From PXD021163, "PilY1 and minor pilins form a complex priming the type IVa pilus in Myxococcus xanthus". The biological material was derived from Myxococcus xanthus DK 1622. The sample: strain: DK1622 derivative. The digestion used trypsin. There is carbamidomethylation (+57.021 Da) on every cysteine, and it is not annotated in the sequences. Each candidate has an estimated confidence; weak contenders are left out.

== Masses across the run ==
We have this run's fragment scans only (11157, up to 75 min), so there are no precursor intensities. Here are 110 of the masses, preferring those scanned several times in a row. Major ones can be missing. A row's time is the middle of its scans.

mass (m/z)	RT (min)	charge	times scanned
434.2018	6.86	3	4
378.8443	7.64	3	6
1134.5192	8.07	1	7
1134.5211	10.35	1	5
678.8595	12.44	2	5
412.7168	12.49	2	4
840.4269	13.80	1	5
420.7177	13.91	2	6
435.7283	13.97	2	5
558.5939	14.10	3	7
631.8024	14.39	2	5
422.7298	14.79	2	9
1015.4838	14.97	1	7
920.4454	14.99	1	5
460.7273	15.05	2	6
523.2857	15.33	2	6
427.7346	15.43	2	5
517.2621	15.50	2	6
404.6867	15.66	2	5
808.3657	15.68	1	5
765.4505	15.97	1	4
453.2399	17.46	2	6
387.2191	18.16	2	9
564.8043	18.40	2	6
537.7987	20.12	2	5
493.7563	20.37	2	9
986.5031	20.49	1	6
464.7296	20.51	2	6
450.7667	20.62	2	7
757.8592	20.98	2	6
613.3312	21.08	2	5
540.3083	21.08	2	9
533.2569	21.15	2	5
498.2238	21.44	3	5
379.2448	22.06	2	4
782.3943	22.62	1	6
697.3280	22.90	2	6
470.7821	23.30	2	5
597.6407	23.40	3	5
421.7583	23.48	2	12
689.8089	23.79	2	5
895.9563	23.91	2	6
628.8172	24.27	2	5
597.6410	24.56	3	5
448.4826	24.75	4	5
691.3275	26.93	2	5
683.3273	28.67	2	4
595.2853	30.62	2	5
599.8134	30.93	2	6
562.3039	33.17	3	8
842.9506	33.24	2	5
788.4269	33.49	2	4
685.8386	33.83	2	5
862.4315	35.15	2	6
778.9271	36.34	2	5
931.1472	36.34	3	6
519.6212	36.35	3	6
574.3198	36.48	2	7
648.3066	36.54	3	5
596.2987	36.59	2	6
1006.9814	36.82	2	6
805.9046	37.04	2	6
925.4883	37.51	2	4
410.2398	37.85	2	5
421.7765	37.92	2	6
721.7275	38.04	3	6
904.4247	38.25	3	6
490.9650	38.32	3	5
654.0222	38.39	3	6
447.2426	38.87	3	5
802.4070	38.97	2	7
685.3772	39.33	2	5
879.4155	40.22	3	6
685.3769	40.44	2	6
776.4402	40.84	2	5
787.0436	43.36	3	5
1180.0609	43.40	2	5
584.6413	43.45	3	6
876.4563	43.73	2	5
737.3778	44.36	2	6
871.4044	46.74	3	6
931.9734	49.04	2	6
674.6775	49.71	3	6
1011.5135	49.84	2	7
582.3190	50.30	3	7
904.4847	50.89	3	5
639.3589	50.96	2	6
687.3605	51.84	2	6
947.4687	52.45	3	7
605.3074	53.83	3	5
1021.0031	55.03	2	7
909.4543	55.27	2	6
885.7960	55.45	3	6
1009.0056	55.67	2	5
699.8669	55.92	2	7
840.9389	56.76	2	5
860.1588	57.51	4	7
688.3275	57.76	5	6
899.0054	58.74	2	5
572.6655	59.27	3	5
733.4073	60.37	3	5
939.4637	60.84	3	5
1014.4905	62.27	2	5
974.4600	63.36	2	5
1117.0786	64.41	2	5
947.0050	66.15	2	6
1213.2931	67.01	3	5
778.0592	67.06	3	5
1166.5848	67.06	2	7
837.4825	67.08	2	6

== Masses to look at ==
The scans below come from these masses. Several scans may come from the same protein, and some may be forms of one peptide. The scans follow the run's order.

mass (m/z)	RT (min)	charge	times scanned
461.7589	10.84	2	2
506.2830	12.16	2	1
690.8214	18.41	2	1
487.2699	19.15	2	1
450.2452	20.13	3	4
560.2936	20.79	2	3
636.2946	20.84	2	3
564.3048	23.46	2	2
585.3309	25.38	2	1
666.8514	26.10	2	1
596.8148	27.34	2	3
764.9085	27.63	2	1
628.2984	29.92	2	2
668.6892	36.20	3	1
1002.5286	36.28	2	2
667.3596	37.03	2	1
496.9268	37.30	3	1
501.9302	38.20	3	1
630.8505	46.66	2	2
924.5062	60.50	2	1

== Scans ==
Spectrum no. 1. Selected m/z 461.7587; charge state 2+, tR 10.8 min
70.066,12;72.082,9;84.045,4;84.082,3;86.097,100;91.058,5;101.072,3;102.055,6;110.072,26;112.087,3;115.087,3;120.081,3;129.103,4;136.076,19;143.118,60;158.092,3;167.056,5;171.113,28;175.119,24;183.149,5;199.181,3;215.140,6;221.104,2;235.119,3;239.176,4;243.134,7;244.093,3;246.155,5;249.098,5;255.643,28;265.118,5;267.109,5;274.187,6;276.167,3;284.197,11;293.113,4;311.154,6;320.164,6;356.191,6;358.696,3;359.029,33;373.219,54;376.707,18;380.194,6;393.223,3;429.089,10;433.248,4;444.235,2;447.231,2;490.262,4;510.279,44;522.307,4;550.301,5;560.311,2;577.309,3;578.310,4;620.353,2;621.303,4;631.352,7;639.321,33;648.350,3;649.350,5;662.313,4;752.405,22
Identified fragments: 175.119 = y1 +R | 276.167 = y2 +T | 373.219 = y3 +P | 510.279 = y4 +H | 255.643 = y4^2+ | 639.321 = y5 +E | 320.164 = y5^2+ | 752.405 = y6 +L | 376.707 = y6^2+ | 433.248 = y7^2+ +L | 171.113 = b2 +GL | 284.197 = b3 +L | 550.301 = b5 +EH | 158.092 = y1-17 | 356.191 = y3-17 | 143.118 = a2 | 522.307 = a5 | 215.140 = int(LE-28) | 235.119 = int(HP) | 243.134 = int(LE) | 249.098 = int(EH-18) | 267.109 = int(EH) | 380.194 = int(LEH) | 70.066 = imm(P) | 84.045 = imm(E-18) | 86.097 = imm(L/I) | 102.055 = imm(E) | 110.072 = imm(H) | 112.087 = imm(R-17)
Possible sequences: {"GLLEHPTR": 0.99}
From: Acetyltransferase component of pyruvate dehydrogenase complex (pdhC, Q1D8Y6)

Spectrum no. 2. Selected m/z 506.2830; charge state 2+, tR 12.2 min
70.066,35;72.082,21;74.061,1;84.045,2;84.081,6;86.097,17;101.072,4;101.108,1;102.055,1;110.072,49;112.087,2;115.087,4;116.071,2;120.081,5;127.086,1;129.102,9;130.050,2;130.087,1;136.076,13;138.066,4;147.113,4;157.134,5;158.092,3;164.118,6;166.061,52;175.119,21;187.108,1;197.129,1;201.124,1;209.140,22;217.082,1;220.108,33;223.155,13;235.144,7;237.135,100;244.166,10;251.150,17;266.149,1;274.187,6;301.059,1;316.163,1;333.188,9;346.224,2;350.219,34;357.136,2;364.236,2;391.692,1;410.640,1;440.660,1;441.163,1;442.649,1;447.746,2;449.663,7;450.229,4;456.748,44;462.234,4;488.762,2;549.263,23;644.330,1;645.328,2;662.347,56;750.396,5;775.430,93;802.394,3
Identified fragments: 175.119 = y1 +R | 333.188 = y3 +SA | 462.234 = y4 +E | 549.263 = y5 +S | 662.347 = y6 +I | 775.430 = y7 +L | 456.748 = y8^2+ +H | 237.135 = b2 +VH | 350.219 = b3 +L | 158.092 = y1-17 | 316.163 = y3-17 | 644.330 = y6-18 | 447.746 = y8-18^2+ | 209.140 = a2 | 201.124 = int(IS) | 217.082 = int(SE) | 223.155 = int(HL-28) | 251.150 = int(HL) | 364.236 = int(HLI) | 72.082 = imm(V) | 84.045 = imm(E-18) | 86.097 = imm(L/I) | 102.055 = imm(E) | 110.072 = imm(H) | 112.087 = imm(R-17)
Possible sequences: {"VHLISESAR": 0.99}
From: Methyl-accepting chemotaxis protein DifA (difA, Q1CXR0)

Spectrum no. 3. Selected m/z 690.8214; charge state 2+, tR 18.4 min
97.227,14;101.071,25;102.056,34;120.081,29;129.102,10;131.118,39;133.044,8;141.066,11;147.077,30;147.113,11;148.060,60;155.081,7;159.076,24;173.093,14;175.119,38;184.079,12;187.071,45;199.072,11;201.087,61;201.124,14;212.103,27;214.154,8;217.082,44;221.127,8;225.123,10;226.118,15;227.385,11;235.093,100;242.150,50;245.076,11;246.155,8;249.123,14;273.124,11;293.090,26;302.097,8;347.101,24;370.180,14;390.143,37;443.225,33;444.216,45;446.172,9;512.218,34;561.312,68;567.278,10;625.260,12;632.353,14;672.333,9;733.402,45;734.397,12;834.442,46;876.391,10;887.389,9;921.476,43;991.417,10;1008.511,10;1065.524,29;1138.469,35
Identified fragments: 175.119 = y1 +R | 246.155 = y2 +A | 561.312 = y5 +PFA | 632.353 = y6 +A | 733.402 = y7 +T | 834.442 = y8 +T | 921.476 = y9 +S | 1008.511 = y10 +S | 1065.524 = y11 +G | 187.071 = b2 +AD | 159.076 = a2 | 302.097 = int(DEG) | 102.056 = imm(E) | 120.081 = imm(F)
Possible sequences: {"ADEGSSTTAPFAAR": 0.99}
From: Delta-60 repeat domain-containing protein (MXAN_6213, Q1CZ29)

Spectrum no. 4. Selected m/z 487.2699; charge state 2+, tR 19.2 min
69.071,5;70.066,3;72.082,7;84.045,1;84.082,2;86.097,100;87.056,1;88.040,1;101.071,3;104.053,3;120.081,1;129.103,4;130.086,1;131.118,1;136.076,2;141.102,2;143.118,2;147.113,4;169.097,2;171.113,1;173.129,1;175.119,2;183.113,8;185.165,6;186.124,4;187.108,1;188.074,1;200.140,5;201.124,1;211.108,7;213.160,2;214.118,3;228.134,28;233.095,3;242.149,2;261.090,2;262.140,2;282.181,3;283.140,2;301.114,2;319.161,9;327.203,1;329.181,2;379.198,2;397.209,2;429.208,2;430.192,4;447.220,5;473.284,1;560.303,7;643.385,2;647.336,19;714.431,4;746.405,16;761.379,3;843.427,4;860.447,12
Identified fragments: 147.113 = y1 +K | 262.140 = y2 +D | 319.161 = y3 +G | 447.220 = y4 +Q | 560.303 = y5 +L | 647.336 = y6 +S | 746.405 = y7 +V | 860.447 = y8 +N | 228.134 = b2 +IN | 327.203 = b3 +V | 129.103 = y1-18 | 130.086 = y1-17 | 429.208 = y4-18 | 430.192 = y4-17 | 843.427 = y8-17 | 211.108 = b2-17 | 397.209 = b4-17 | 200.140 = a2 | 169.097 = int(VS-18) | 173.129 = int(SL-28) | 183.113 = int(SL-18) | 186.124 = int(NV-28) | 187.108 = int(VS) | 201.124 = int(SL) | 214.118 = int(NV) | 242.149 = int(LQ) | 301.114 = int(QGD) | 329.181 = int(SLQ) | 72.082 = imm(V) | 84.045 = imm(Q-17) | 84.082 = imm(K-17) | 86.097 = imm(L/I) | 87.056 = imm(N) | 88.040 = imm(D) | 101.071 = imm(Q)
Possible sequences: {"INVSLQGDK": 0.99}
From: Acetyltransferase component of pyruvate dehydrogenase complex (pdhC, Q1D8Y6)

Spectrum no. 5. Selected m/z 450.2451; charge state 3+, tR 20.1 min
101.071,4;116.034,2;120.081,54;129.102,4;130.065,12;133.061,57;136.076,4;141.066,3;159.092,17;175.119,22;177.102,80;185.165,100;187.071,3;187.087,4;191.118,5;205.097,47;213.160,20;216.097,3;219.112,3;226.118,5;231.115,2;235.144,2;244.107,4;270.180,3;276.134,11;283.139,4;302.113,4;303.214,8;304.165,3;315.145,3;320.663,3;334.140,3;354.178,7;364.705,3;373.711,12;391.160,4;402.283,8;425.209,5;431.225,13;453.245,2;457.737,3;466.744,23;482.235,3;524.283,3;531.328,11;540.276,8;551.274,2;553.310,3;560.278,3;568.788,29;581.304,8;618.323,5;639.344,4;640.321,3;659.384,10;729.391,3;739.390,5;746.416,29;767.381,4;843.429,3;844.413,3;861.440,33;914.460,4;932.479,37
Identified fragments: 175.119 = y1 +R | 303.214 = y2 +K | 402.283 = y3 +V | 531.328 = y4 +E | 659.384 = y5 +Q | 746.416 = y6 +S | 373.711 = y6^2+ | 861.440 = y7 +D | 431.225 = y7^2+ | 932.479 = y8 +A | 466.744 = y8^2+ | 540.276 = y9^2+ +F | 568.788 = y10^2+ +G | 618.323 = y11^2+ +V | 213.160 = b2 +LV | 270.180 = b3 +G | 729.391 = y6-17 | 364.705 = y6-18^2+ | 843.429 = y7-18 | 844.413 = y7-17 | 457.737 = y8-18^2+ | 560.278 = y10-17^2+ | 185.165 = a2 | 177.102 = int(GF-28) | 187.071 = int(AD) | 191.118 = int(FA-28) | 205.097 = int(GF) | 216.097 = int(SQ) | 219.112 = int(FA) | 276.134 = int(GFA) | 304.165 = int(VGF) | 334.140 = int(FAD) | 391.160 = int(GFAD) | 101.071 = imm(Q) | 120.081 = imm(F)
Possible sequences: {"LVGFADSQEVKR": 0.99}
From: Adventurous gliding motility protein CglE (MXAN_4866, Q1D2U9)

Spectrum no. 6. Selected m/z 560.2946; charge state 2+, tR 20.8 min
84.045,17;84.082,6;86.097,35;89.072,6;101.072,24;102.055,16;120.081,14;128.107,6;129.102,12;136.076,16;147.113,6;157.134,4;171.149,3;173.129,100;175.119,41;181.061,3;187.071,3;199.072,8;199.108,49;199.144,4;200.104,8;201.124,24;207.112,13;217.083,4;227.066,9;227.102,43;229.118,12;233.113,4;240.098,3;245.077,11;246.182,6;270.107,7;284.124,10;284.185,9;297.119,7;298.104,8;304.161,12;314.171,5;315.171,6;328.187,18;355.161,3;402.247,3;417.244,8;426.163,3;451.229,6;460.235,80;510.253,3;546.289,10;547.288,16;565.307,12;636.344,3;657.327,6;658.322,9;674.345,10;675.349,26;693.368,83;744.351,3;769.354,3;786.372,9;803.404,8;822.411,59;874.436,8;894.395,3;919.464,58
Identified fragments: 147.113 = y1 +K | 693.368 = y5 | 822.411 = y6 +E | 919.464 = y7 +P | 460.235 = y7^2+ | 201.124 = b2 +SI | 129.102 = y1-18 | 451.229 = y7-18^2+ | 173.129 = a2 | 199.108 = int(PE-28) | 217.083 = int(ED-28) | 227.066 = int(ED-18) | 227.102 = int(PE) | 245.077 = int(ED) | 84.045 = imm(E-18) | 84.082 = imm(K-17) | 86.097 = imm(L/I) | 101.072 = imm(Q) | 102.055 = imm(E) | 120.081 = imm(F)
Possible sequences: {"SIPEDFQRK": 0.90}
From: S-adenosylmethionine-dependent methyltransferase domain-containing protein (MXAN_2032, Q1DAR2)

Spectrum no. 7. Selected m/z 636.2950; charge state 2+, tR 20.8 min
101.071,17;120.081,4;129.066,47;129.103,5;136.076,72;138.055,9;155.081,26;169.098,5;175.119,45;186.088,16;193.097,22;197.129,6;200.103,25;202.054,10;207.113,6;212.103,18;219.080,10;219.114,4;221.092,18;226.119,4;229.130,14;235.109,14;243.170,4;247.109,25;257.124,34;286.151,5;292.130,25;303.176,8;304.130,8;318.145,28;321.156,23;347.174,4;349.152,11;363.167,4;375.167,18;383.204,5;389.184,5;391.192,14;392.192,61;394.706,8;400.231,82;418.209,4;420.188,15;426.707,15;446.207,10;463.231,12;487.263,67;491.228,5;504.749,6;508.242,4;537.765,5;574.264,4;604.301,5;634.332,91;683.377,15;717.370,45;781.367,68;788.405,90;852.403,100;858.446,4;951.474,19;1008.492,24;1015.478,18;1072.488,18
Identified fragments: 175.119 = y1 +R | 303.176 = y2 +Q | 400.231 = y3 +P | 487.263 = y4 +S | 634.332 = y5 +F | 781.367 = y6 +M(+15.99) | 391.192 = y6^2+ | 852.403 = y7 +A | 426.707 = y7^2+ | 1015.478 = y8 +Y | 508.242 = y8^2+ | 1072.488 = y9 +G | 129.066 = b2 +AG | 200.103 = b3 +A | 257.124 = b4 +G | 420.188 = b5 +Y | 491.228 = b6 +A | 286.151 = y2-17 | 383.204 = y3-17 | 717.370 = y6-64 | 788.405 = y7-64 | 394.706 = y7-64^2+ | 951.474 = y8-64 | 1008.492 = y9-64 | 574.264 = b7-64 | 101.071 = a2 | 229.130 = a4 | 392.192 = a5 | 463.231 = a6 | 604.301 = precursor-64^2+ | 186.088 = int(GAG) | 193.097 = int(GY-28) | 207.113 = int(YA-28) | 219.080 = int(AM(+15.99)) | 221.092 = int(GY) | 226.119 = int(PQ) | 235.109 = int(YA) | 292.130 = int(AGY) | 349.152 = int(GAGY) | 363.167 = int(AGYA) | 120.081 = imm(F) | 136.076 = imm(Y)
Possible sequences: {"AGAGYAM(+15.99)FSPQR": 0.99}
From: Adventurous gliding motility protein CglE (MXAN_4866, Q1D2U9)

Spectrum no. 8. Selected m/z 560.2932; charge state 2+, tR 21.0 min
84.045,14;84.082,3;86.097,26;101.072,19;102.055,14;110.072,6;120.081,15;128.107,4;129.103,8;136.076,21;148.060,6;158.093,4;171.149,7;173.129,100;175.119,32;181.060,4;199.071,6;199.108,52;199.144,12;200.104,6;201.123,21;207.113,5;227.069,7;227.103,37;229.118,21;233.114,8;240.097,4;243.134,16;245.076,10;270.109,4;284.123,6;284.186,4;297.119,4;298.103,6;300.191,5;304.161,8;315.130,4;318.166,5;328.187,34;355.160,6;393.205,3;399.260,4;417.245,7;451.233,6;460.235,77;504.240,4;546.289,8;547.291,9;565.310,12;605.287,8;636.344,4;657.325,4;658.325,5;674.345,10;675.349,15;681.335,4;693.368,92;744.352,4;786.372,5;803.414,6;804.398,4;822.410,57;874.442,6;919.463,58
Same precursor as scan 6 and at about the same time. The peaks in common include that scan's b2, y5, y6, y7 and y7^2+.
Identified fragments: 693.368 = y5 | 822.410 = y6 +E | 919.463 = y7 +P | 460.235 = y7^2+ | 201.123 = b2 +SI | 129.103 = y1-18 | 804.398 = y6-18 | 451.233 = y7-18^2+ | 173.129 = a2 | 199.108 = int(PE-28) | 227.103 = int(PE) | 245.076 = int(ED) | 84.045 = imm(E-18) | 84.082 = imm(K-17) | 86.097 = imm(L/I) | 101.072 = imm(Q) | 102.055 = imm(E) | 120.081 = imm(F)
Possible sequences: {"SIPEDFQRK": 0.90}
From: S-adenosylmethionine-dependent methyltransferase domain-containing protein (MXAN_2032, Q1DAR2)

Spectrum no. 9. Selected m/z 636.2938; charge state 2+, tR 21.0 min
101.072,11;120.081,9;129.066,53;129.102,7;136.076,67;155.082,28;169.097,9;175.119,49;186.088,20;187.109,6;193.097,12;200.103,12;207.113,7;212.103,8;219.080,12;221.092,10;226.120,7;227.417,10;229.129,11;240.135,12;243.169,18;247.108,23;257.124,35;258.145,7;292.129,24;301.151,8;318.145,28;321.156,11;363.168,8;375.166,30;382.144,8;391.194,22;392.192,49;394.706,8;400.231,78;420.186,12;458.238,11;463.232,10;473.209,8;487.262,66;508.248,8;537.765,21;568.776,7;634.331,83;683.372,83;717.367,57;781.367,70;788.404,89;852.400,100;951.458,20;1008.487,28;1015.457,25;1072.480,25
The same precursor as scan 7 and at about the same time. The peaks in common include scan 7's y1, y3, y4, y5, y6, y7, y8 and y9.
Identified fragments: 175.119 = y1 +R | 400.231 = y3 +PQ | 487.262 = y4 +S | 634.331 = y5 +F | 781.367 = y6 +M(+15.99) | 852.400 = y7 +A | 1015.457 = y8 +Y | 1072.480 = y9 +G | 129.066 = b2 +AG | 200.103 = b3 +A | 257.124 = b4 +G | 420.186 = b5 +Y | 717.367 = y6-64 | 788.404 = y7-64 | 1008.487 = y9-64 | 473.209 = b6-18 | 101.072 = a2 | 229.129 = a4 | 392.192 = a5 | 186.088 = int(GAG) | 193.097 = int(GY-28) | 219.080 = int(AM(+15.99)) | 221.092 = int(GY) | 226.120 = int(PQ) | 292.129 = int(AGY) | 363.168 = int(AGYA) | 382.144 = int(YAM(+15.99)) | 120.081 = imm(F) | 136.076 = imm(Y)
Possible sequences: {"AGAGYAM(+15.99)FSPQR": 0.99}
From: Adventurous gliding motility protein CglE (MXAN_4866, Q1D2U9)

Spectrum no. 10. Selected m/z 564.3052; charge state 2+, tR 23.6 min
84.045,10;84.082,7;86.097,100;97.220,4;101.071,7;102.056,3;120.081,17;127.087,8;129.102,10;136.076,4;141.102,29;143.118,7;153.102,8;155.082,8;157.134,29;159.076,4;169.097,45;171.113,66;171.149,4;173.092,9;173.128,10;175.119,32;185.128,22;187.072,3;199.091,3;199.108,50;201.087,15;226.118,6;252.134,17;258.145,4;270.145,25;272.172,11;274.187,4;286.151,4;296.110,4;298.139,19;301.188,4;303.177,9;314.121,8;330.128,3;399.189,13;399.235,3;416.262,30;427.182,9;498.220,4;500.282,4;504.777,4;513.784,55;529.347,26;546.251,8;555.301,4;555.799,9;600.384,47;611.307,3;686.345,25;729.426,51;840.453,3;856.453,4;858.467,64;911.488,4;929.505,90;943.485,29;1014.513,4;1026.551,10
Identified fragments: 175.119 = y1 +R | 303.177 = y2 +Q | 416.262 = y3 +L | 529.347 = y4 +I | 600.384 = y5 +A | 729.426 = y6 +E | 858.467 = y7 +E | 929.505 = y8 +A | 1026.551 = y9 +P | 513.784 = y9^2+ | 199.108 = b2 +TP | 270.145 = b3 +A | 399.189 = b4 +E | 286.151 = y2-17 | 399.235 = y3-17 | 840.453 = y7-18 | 911.488 = y8-18 | 504.777 = y9-18^2+ | 252.134 = b3-18 | 171.113 = a2 | 555.301 = precursor-18^2+ | 555.799 = precursor-17^2+ | 141.102 = int(PA-28) | 169.097 = int(PA) | 173.092 = int(AE-28) | 201.087 = int(AE) | 298.139 = int(PAE) | 330.128 = int(AEE) | 427.182 = int(PAEE) | 498.220 = int(PAEEA) | 611.307 = int(PAEEAI) | 84.045 = imm(E-18) | 86.097 = imm(L/I) | 101.071 = imm(Q) | 102.056 = imm(E)
Possible sequences: {"TPAEEAILQR": 0.99}
From: Uncharacterized protein (MXAN_1149, Q1DD64)
Probably co-isolated: IASGLGEEVPR (2+), giving 185.128 = b2 | 272.172 = y2 | 500.282 = y4 | 686.345 = y6 | 856.453 = y8 | 943.485 = y9

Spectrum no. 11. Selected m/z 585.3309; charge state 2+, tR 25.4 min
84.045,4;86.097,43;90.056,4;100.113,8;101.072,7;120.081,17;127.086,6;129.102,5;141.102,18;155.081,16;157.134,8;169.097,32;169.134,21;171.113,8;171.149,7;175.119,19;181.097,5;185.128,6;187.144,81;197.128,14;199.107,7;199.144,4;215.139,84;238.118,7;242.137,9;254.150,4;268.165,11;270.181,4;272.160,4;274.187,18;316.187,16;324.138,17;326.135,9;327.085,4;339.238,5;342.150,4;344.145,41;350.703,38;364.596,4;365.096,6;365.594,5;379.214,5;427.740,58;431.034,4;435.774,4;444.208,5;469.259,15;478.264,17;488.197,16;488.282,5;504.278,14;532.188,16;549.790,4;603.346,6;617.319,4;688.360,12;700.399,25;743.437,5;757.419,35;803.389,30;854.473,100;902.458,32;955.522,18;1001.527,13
Identified fragments: 175.119 = y1 +R | 274.187 = y2 +V | 504.278 = y4 +TE | 603.346 = y5 +V | 700.399 = y6 +P | 350.703 = y6^2+ | 757.419 = y7 +G | 379.214 = y7^2+ | 854.473 = y8 +P | 427.740 = y8^2+ | 955.522 = y9 +T | 478.264 = y9^2+ | 215.139 = b2 +TL | 316.187 = b3 +T | 469.259 = y9-18^2+ | 197.128 = b2-18 | 187.144 = a2 | 127.086 = int(PG-28) | 155.081 = int(PG) | 171.113 = int(TP-28) | 181.097 = int(TP-18) | 199.107 = int(TP) | 254.150 = int(GPV) | 84.045 = imm(E-18) | 86.097 = imm(L/I)
Possible sequences: {"TLTPGPVTEVR": 0.99}
From: Right handed beta helix domain-containing protein (MXAN_1632, Q1DBT9)
Probably co-isolated: APVVDAELAER (2+), giving 169.097 = b2 | 268.165 = b3 | 488.282 = y4 | 688.360 = y6 | 803.389 = y7 | 902.458 = y8 | 1001.527 = y9

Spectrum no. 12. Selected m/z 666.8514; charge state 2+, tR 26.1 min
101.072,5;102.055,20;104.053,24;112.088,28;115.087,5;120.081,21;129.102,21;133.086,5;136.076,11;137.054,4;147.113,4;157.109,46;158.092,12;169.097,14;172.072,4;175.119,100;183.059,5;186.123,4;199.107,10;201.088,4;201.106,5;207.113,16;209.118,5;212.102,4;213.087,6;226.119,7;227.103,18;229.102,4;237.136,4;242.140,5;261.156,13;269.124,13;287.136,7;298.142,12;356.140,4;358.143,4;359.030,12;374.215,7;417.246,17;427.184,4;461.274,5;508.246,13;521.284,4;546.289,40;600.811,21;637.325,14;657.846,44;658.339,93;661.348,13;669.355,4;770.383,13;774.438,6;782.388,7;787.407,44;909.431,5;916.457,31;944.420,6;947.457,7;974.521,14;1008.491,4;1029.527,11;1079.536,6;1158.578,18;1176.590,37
Identified fragments: 175.119 = y1 +R | 417.246 = y3 +IE | 546.289 = y4 +E | 909.431 = y7 +TFD | 1008.491 = y8 +V | 1079.536 = y9 +A | 1176.590 = y10 +P | 787.407 = b7 | 916.457 = b8 +E | 1029.527 = b9 +I | 1158.578 = b10 +E | 157.109 = y1-18 | 158.092 = y1-17 | 287.136 = y2-17 | 237.136 = b2-17 | 770.383 = b7-17 | 657.846 = precursor-18^2+ | 658.339 = precursor-17^2+ | 169.097 = int(PA) | 102.055 = imm(E) | 112.088 = imm(R-17) | 120.081 = imm(F)
Possible sequences: {"RPAVTFDEIER": 0.99}
From: Adventurous gliding motility protein CglE (MXAN_4866, Q1D2U9)

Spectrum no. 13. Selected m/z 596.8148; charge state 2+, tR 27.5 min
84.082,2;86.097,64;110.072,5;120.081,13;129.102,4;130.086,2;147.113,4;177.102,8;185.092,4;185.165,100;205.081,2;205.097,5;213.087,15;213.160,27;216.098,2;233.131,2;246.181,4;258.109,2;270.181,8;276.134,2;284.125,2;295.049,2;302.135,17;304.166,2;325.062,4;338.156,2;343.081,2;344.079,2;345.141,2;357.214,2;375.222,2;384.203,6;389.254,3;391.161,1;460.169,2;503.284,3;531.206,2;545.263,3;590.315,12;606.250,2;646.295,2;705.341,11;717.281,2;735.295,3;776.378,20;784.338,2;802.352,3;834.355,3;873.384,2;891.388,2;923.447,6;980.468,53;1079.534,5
Compared with scan 5, this peptide measures about 156.10 Da lighter. The peaks in common include scan 5's b2 and b3. Shifted by that mass: that scan's y2 to 147.113 (y1 here), y3 to 246.181 (y2 here), y4 to 375.222 (y3 here), y5 to 503.284 (y4 here), y6 to 590.315 (y5 here).
Identified fragments: 147.113 = y1 +K | 246.181 = y2 +V | 375.222 = y3 +E | 503.284 = y4 +Q | 590.315 = y5 +S | 705.341 = y6 +D | 776.378 = y7 +A | 923.447 = y8 +F | 980.468 = y9 +G | 1079.534 = y10 +V | 213.160 = b2 +LV | 270.181 = b3 +G | 129.102 = y1-18 | 130.086 = y1-17 | 357.214 = y3-18 | 185.165 = a2 | 177.102 = int(GF-28) | 205.097 = int(GF) | 216.098 = int(SQ) | 258.109 = int(QE) | 276.134 = int(GFA) | 304.166 = int(VGF) | 345.141 = int(SQE) | 391.161 = int(GFAD) | 460.169 = int(DSQE) | 84.082 = imm(K-17) | 86.097 = imm(L/I) | 120.081 = imm(F)
Possible sequences: {"LVGFADSQEVK": 0.99}
From: Adventurous gliding motility protein CglE (MXAN_4866, Q1D2U9)

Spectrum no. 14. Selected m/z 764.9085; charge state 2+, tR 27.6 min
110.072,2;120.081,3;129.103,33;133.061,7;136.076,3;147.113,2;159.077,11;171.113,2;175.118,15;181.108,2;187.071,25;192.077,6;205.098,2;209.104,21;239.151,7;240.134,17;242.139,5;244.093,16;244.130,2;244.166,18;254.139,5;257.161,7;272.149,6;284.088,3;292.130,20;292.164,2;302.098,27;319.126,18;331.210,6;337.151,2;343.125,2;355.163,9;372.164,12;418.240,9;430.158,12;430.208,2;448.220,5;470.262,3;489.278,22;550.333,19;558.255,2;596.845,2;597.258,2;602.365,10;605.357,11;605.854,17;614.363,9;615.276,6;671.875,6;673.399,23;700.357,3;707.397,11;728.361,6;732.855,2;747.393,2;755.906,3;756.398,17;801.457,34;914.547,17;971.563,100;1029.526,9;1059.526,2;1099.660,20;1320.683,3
Identified fragments: 175.118 = y1 +R | 331.210 = y3 +GV | 418.240 = y4 +S | 489.278 = y5 +A | 602.365 = y6 +I | 673.399 = y7 +A | 801.457 = y8 +Q | 914.547 = y9 +L | 971.563 = y10 +G | 1099.660 = y11 +K | 550.333 = y11^2+ | 614.363 = y12^2+ +Q | 671.875 = y13^2+ +D | 707.397 = y14^2+ +A | 187.071 = b2 +DA | 302.098 = b3 +D | 430.158 = b4 +Q | 558.255 = b5 +K | 615.276 = b6 +G | 728.361 = b7 +L | 257.161 = y2-17 | 605.357 = y12-18^2+ | 605.854 = y12-17^2+ | 284.088 = b3-18 | 597.258 = b6-18 | 159.077 = a2 | 755.906 = precursor-18^2+ | 756.398 = precursor-17^2+ | 171.113 = int(GL) | 244.093 = int(DQ) | 244.130 = int(SGV)
Possible sequences: {"DADQKGLQAIASGVR": 0.99}
From: Acetyltransferase component of pyruvate dehydrogenase complex (pdhC, Q1D8Y6)

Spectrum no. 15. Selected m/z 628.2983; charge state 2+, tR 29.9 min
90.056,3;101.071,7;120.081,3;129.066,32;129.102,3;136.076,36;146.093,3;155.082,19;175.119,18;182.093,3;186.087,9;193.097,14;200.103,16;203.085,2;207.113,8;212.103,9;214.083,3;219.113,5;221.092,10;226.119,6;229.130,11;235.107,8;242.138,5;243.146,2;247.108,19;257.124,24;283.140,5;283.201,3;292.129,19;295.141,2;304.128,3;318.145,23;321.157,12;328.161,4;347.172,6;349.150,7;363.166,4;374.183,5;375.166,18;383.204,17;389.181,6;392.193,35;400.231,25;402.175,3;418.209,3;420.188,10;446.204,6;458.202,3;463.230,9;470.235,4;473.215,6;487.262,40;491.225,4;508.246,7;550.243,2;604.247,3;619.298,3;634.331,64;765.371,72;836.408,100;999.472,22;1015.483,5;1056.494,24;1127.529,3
Relative to scan 9, this peptide measures about 15.99 Da lighter. Recurring here: scan 9's b2, b3, b4, b5, y1, y3, y4 and y5. Moved by the same mass: scan 9's y6 to 765.371, y7 to 836.408, y8 to 999.472, y9 to 1056.494.
Identified fragments: 175.119 = y1 +R | 400.231 = y3 +PQ | 487.262 = y4 +S | 634.331 = y5 +F | 765.371 = y6 +M | 836.408 = y7 +A | 999.472 = y8 +Y | 1056.494 = y9 +G | 1127.529 = y10 +A | 129.066 = b2 +AG | 200.103 = b3 +A | 257.124 = b4 +G | 420.188 = b5 +Y | 491.225 = b6 +A | 383.204 = y3-17 | 470.235 = y4-17 | 374.183 = y6-18^2+ | 182.093 = b3-18 | 402.175 = b5-18 | 473.215 = b6-18 | 101.071 = a2 | 229.130 = a4 | 392.193 = a5 | 463.230 = a6 | 619.298 = precursor-18^2+ | 186.087 = int(GAG) | 193.097 = int(GY-28) | 203.085 = int(AM) | 207.113 = int(YA-28) | 221.092 = int(GY) | 226.119 = int(PQ) | 235.107 = int(YA) | 292.129 = int(AGY) | 349.150 = int(GAGY) | 363.166 = int(AGYA) | 120.081 = imm(F) | 136.076 = imm(Y)
Possible sequences: {"AGAGYAMFSPQR": 0.99}
From: Adventurous gliding motility protein CglE (MXAN_4866, Q1D2U9)

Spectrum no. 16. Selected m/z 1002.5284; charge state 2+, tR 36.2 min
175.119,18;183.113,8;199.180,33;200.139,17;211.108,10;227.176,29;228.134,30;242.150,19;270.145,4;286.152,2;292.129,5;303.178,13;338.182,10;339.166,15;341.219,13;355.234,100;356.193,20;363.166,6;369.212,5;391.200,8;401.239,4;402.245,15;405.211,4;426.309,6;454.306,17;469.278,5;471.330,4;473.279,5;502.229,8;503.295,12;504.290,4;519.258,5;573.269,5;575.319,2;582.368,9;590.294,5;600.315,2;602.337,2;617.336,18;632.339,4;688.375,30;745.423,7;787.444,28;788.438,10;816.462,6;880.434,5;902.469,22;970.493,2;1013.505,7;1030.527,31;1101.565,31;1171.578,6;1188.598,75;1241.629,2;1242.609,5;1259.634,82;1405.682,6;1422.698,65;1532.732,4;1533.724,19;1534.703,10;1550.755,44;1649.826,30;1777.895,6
Identified fragments: 175.119 = y1 +R | 303.178 = y2 +Q | 402.245 = y3 +V | 503.295 = y4 +T | 617.336 = y5 +N | 688.375 = y6 +A | 787.444 = y7 +V | 902.469 = y8 +D | 1030.527 = y9 +Q | 1101.565 = y10 +A | 1188.598 = y11 +S | 1259.634 = y12 +A | 1422.698 = y13 +Y | 1550.755 = y14 +Q | 1649.826 = y15 +V | 1777.895 = y16 +Q | 227.176 = b2 +II | 355.234 = b3 +Q | 454.306 = b4 +V | 745.423 = b6 +QY | 816.462 = b7 +A | 286.152 = y2-17 | 600.315 = y5-17 | 1013.505 = y9-17 | 1171.578 = y11-17 | 1241.629 = y12-18 | 1242.609 = y12-17 | 1405.682 = y13-17 | 1533.724 = y14-17 | 880.434 = y16-18^2+ | 199.180 = a2 | 426.309 = a4 | 200.139 = int(QV-28) | 228.134 = int(QV) | 242.150 = int(IQ) | 292.129 = int(QY) | 341.219 = int(IQV) | 356.193 = int(QVQ) | 363.166 = int(QYA) | 391.200 = int(VQY) | 469.278 = int(IQVQ) | 519.258 = int(QVQY)
Possible sequences: {"IIQVQYASAQDVANTVQR": 0.99}
From: General secretion pathway protein D (gspD, Q1D9E0)

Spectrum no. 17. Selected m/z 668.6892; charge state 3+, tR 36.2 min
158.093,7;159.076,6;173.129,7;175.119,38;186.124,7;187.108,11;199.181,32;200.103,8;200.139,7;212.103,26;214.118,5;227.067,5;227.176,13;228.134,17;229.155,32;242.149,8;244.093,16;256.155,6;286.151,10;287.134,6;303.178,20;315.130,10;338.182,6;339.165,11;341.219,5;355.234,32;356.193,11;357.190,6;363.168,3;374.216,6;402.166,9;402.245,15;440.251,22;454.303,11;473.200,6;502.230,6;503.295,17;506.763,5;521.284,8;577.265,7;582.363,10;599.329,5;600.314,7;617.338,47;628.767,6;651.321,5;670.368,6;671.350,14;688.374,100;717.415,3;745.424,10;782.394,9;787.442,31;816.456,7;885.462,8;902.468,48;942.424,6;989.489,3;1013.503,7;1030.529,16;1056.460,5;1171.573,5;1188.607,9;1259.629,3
The same neutral mass as scan 16, in a different charge state and at about the same time. Recurring here: scan 16's y4, y5, y6, y7, y8, y9, y11 and y12.
Identified fragments: 175.119 = y1 +R | 303.178 = y2 +Q | 402.245 = y3 +V | 503.295 = y4 +T | 617.338 = y5 +N | 688.374 = y6 +A | 787.442 = y7 +V | 902.468 = y8 +D | 1030.529 = y9 +Q | 1188.607 = y11 +SA | 1259.629 = y12 +A | 227.176 = b2 +II | 355.234 = b3 +Q | 454.303 = b4 +V | 582.363 = b5 +Q | 745.424 = b6 +Y | 816.456 = b7 +A | 158.093 = y1-17 | 286.151 = y2-17 | 599.329 = y5-18 | 600.314 = y5-17 | 670.368 = y6-18 | 671.350 = y6-17 | 1013.503 = y9-17 | 506.763 = y9-18^2+ | 1171.573 = y11-17 | 199.181 = a2 | 159.076 = int(AS) | 200.103 = int(AQ) | 200.139 = int(QV-28) | 228.134 = int(QV) | 242.149 = int(IQ) | 244.093 = int(QD) | 287.134 = int(SAQ) | 315.130 = int(AQD) | 341.219 = int(IQV) | 356.193 = int(QVQ) | 363.168 = int(QYA)
Possible sequences: {"IIQVQYASAQDVANTVQR": 0.99}
From: General secretion pathway protein D (gspD, Q1D9E0)

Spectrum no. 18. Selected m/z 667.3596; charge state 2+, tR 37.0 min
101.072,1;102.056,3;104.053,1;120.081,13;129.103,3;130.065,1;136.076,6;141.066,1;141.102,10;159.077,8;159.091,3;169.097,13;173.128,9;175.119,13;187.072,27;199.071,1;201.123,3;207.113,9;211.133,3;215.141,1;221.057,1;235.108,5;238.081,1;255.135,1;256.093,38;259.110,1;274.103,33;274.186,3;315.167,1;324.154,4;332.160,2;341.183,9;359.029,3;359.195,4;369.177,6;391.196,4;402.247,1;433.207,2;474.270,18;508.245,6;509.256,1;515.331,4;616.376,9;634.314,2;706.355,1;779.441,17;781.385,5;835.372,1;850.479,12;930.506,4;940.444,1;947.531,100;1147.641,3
Identified fragments: 175.119 = y1 +R | 274.186 = y2 +V | 402.247 = y3 +Q | 515.331 = y4 +L | 616.376 = y5 +T | 779.441 = y6 +Y | 850.479 = y7 +A | 947.531 = y8 +P | 474.270 = y8^2+ | 1147.641 = y10 +SL | 187.072 = b2 +GE | 274.103 = b3 +S | 930.506 = y8-17 | 256.093 = b3-18 | 369.177 = b4-18 | 159.077 = a2 | 141.102 = int(PA-28) | 169.097 = int(PA) | 173.128 = int(SL-28) | 201.123 = int(SL) | 207.113 = int(AY-28) | 215.141 = int(TL) | 235.108 = int(AY) | 332.160 = int(PAY) | 433.207 = int(PAYT) | 101.072 = imm(Q) | 102.056 = imm(E) | 136.076 = imm(Y)
Possible sequences: {"GESLPAYTLQVR": 0.99}
From: Uncharacterized protein (MXAN_5697, Q1D0I8)

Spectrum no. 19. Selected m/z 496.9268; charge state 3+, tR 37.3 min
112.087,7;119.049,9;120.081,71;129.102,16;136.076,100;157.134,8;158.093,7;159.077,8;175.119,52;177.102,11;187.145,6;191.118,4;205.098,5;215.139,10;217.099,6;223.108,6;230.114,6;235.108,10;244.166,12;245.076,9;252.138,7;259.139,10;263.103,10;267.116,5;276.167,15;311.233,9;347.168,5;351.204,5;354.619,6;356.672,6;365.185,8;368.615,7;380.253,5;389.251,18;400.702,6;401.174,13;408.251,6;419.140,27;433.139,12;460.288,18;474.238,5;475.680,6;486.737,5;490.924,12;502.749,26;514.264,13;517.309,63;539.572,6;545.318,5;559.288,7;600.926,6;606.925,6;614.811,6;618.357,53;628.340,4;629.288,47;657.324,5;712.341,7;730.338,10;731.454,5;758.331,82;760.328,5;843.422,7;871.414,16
Identified fragments: 175.119 = y1 +R | 276.167 = y2 +T | 389.251 = y3 +I | 460.288 = y4 +A | 517.309 = y5 +G | 618.357 = y6 +T | 401.174 = b3 +RDE | 514.264 = b4 +I | 629.288 = b5 +D | 758.331 = b6 +E | 871.414 = b7 +L | 486.737 = b8^2+ +T | 158.093 = y1-17 | 259.139 = y2-17 | 730.338 = a6 | 843.422 = a7 | 490.924 = precursor-18^3+ | 159.077 = int(TG) | 187.145 = int(LT-28) | 215.139 = int(LT) | 230.114 = int(TGA) | 245.076 = int(DE) | 112.087 = imm(R-17)
Possible sequences: {"RDEIDELTGAITR": 0.99}
From: Methyl-accepting chemotaxis protein DifA (difA, Q1CXR0)

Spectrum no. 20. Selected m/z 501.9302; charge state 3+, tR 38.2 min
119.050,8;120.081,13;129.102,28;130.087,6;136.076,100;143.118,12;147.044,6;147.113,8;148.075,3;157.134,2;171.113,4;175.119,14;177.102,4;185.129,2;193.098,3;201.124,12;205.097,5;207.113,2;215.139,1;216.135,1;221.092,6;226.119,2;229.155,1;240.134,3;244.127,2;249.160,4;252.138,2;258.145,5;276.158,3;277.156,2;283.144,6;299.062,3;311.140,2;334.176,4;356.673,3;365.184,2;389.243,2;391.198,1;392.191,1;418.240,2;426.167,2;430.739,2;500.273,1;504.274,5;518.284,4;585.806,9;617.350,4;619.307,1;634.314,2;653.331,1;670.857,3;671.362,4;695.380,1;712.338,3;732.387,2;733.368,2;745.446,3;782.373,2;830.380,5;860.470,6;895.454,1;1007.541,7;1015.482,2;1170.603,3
Identified fragments: 147.113 = y1 +K | 276.158 = y2 +E | 389.243 = y3 +I | 518.284 = y4 +E | 617.350 = y5 +V | 745.446 = y6 +K | 860.470 = y7 +D | 430.739 = y7^2+ | 1007.541 = y8 +F | 504.274 = y8^2+ | 1170.603 = y9 +Y | 585.806 = y9^2+ | 670.857 = y11^2+ +GI | 221.092 = b2 +YG | 334.176 = b3 +I | 129.102 = y1-18 | 130.087 = y1-17 | 258.145 = y2-18 | 500.273 = y4-18 | 193.098 = a2 | 143.118 = int(GI-28) | 171.113 = int(GI) | 216.135 = int(DK-28) | 244.127 = int(DK) | 249.160 = int(IY-28) | 277.156 = int(IY) | 283.144 = int(YF-28) | 311.140 = int(YF) | 391.198 = int(FDK) | 426.167 = int(YFD) | 120.081 = imm(F) | 136.076 = imm(Y) | 671.362 = y11^2+ isotope
Possible sequences: {"YGIYFDKVEIEK": 0.99}
From: General secretion pathway protein D (gspD, Q1D9E0)

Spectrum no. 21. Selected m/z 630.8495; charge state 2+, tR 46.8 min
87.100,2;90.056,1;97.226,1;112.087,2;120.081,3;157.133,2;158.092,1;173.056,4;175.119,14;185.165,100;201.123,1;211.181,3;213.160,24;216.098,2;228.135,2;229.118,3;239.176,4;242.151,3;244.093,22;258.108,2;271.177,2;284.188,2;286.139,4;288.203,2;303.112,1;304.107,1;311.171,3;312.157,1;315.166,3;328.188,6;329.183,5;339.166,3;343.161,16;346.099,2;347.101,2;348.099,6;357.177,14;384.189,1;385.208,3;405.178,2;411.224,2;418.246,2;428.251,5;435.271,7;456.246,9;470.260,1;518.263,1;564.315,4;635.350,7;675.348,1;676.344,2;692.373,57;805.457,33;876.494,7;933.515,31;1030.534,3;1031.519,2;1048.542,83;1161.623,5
Identified fragments: 175.119 = y1 +R | 288.203 = y2 +L | 435.271 = y3 +F | 564.315 = y4 +E | 635.350 = y5 +A | 692.373 = y6 +G | 805.457 = y7 +I | 876.494 = y8 +A | 933.515 = y9 +G | 1048.542 = y10 +D | 1161.623 = y11 +I | 213.160 = b2 +VI | 328.188 = b3 +D | 385.208 = b4 +G | 456.246 = b5 +A | 158.092 = y1-17 | 271.177 = y2-17 | 418.246 = y3-17 | 675.348 = y6-17 | 1030.534 = y10-18 | 1031.519 = y10-17 | 185.165 = a2 | 428.251 = a5 | 173.056 = int(DG) | 201.123 = int(ID-28) | 229.118 = int(ID) | 242.151 = int(GAI) | 244.093 = int(DGA) | 258.108 = int(GAE) | 286.139 = int(IDG) | 357.177 = int(IDGA) | 405.178 = int(GAEF) | 112.087 = imm(R-17) | 120.081 = imm(F)
Possible sequences: {"VIDGAIGAEFLR": 0.99}
From: Acetyltransferase component of pyruvate dehydrogenase complex (pdhC, Q1D8Y6)

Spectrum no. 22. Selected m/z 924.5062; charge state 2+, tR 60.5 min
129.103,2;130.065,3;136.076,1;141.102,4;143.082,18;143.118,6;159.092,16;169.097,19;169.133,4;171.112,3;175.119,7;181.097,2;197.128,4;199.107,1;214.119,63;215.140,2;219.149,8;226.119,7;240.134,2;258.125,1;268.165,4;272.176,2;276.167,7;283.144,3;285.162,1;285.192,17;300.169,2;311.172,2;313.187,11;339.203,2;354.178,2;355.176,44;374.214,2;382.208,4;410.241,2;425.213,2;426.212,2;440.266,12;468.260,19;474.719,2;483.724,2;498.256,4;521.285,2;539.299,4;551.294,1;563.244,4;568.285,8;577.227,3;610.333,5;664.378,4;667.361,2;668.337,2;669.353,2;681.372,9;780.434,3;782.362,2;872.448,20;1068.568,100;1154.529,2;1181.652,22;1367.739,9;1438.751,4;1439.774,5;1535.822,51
Identified fragments: 175.119 = y1 +R | 276.167 = y2 +T | 872.448 = y8 | 1068.568 = y10 +PV | 1181.652 = y11 +L | 1367.739 = y12 +W | 1535.822 = y14 +PA | 143.082 = b2 +AA | 214.119 = b3 +A | 313.187 = b4 +V | 410.241 = b5 +P | 667.361 = b7 +AW | 780.434 = b8 +L | 285.192 = a4 | 141.102 = int(PA-28) | 143.118 = int(AV-28) | 169.097 = int(PA) | 169.133 = int(VP-28) | 171.112 = int(AV) | 197.128 = int(VP) | 258.125 = int(AW) | 268.165 = int(AVP) | 272.176 = int(WL-28) | 300.169 = int(WL) | 339.203 = int(AAVP) | 355.176 = int(PAW) | 468.260 = int(PAWL) | 664.378 = int(PAWLPV) | 159.092 = imm(W)
Possible sequences: {"AAAVPAWLPVPGELAETR": 0.99}
From: Uncharacterized protein (MXAN_1149, Q1DD64)

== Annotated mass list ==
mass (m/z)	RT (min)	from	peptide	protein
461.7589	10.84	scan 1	GLLEHPTR	pdhC
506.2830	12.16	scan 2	VHLISESAR	difA
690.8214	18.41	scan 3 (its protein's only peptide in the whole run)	ADEGSSTTAPFAAR	Delta-60 repeat domain-containing protein (Q1CZ29) (rests on one peptide)
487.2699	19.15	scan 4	INVSLQGDK	pdhC
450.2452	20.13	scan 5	LVGFADSQEVKR	Adventurous gliding motility protein CglE (Q1D2U9)
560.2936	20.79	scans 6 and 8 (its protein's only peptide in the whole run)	SIPEDFQRK	S-adenosylmethionine-dependent methyltransferase domain-containing protein (Q1DAR2) (rests on one peptide)
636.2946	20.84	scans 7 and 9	AGAGYAM(+15.99)FSPQR	Adventurous gliding motility protein CglE (Q1D2U9)
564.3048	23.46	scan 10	TPAEEAILQR	Uncharacterized protein (Q1DD64)
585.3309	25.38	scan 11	TLTPGPVTEVR	Right handed beta helix domain-containing protein (Q1DBT9)
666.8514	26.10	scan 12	RPAVTFDEIER	Adventurous gliding motility protein CglE (Q1D2U9)
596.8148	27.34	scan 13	LVGFADSQEVK	Adventurous gliding motility protein CglE (Q1D2U9)
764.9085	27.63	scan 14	DADQKGLQAIASGVR	pdhC
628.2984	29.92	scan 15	AGAGYAMFSPQR	Adventurous gliding motility protein CglE (Q1D2U9)
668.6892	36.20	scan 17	IIQVQYASAQDVANTVQR	gspD
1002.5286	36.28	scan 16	IIQVQYASAQDVANTVQR	gspD
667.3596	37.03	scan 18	GESLPAYTLQVR	Uncharacterized protein (Q1D0I8)
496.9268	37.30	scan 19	RDEIDELTGAITR	difA
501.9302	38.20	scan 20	YGIYFDKVEIEK	gspD
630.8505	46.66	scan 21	VIDGAIGAEFLR	pdhC
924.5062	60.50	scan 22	AAAVPAWLPVPGELAETR	Uncharacterized protein (Q1DD64)

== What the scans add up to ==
- Scans 1, 4, 14 and 21: 4 peptides of Acetyltransferase component of pyruvate dehydrogenase complex (pdhC, Q1D8Y6). These scans cover residues 376-384, 410-424, 502-513 and 517-524 of its 527 residues.
- Scans 2 and 19: 2 peptides of Methyl-accepting chemotaxis protein DifA (difA, Q1CXR0). These scans cover residues 84-96 and 336-344 of its 413 residues.
- Scans 5, 7, 9, 12, 13 and 15: 4 peptides of Adventurous gliding motility protein CglE (MXAN_4866, Q1D2U9). These scans cover residues 31-41, 127-138 and 145-156 of its 209 residues.
- Scans 10 and 22: 2 peptides of Uncharacterized protein (MXAN_1149, Q1DD64). These scans cover residues 93-102 and 209-226 of its 315 residues.
- Scans 16, 17 and 20: 2 peptides of General secretion pathway protein D (gspD, Q1D9E0). These scans cover residues 68-79 and 237-254 of its 863 residues.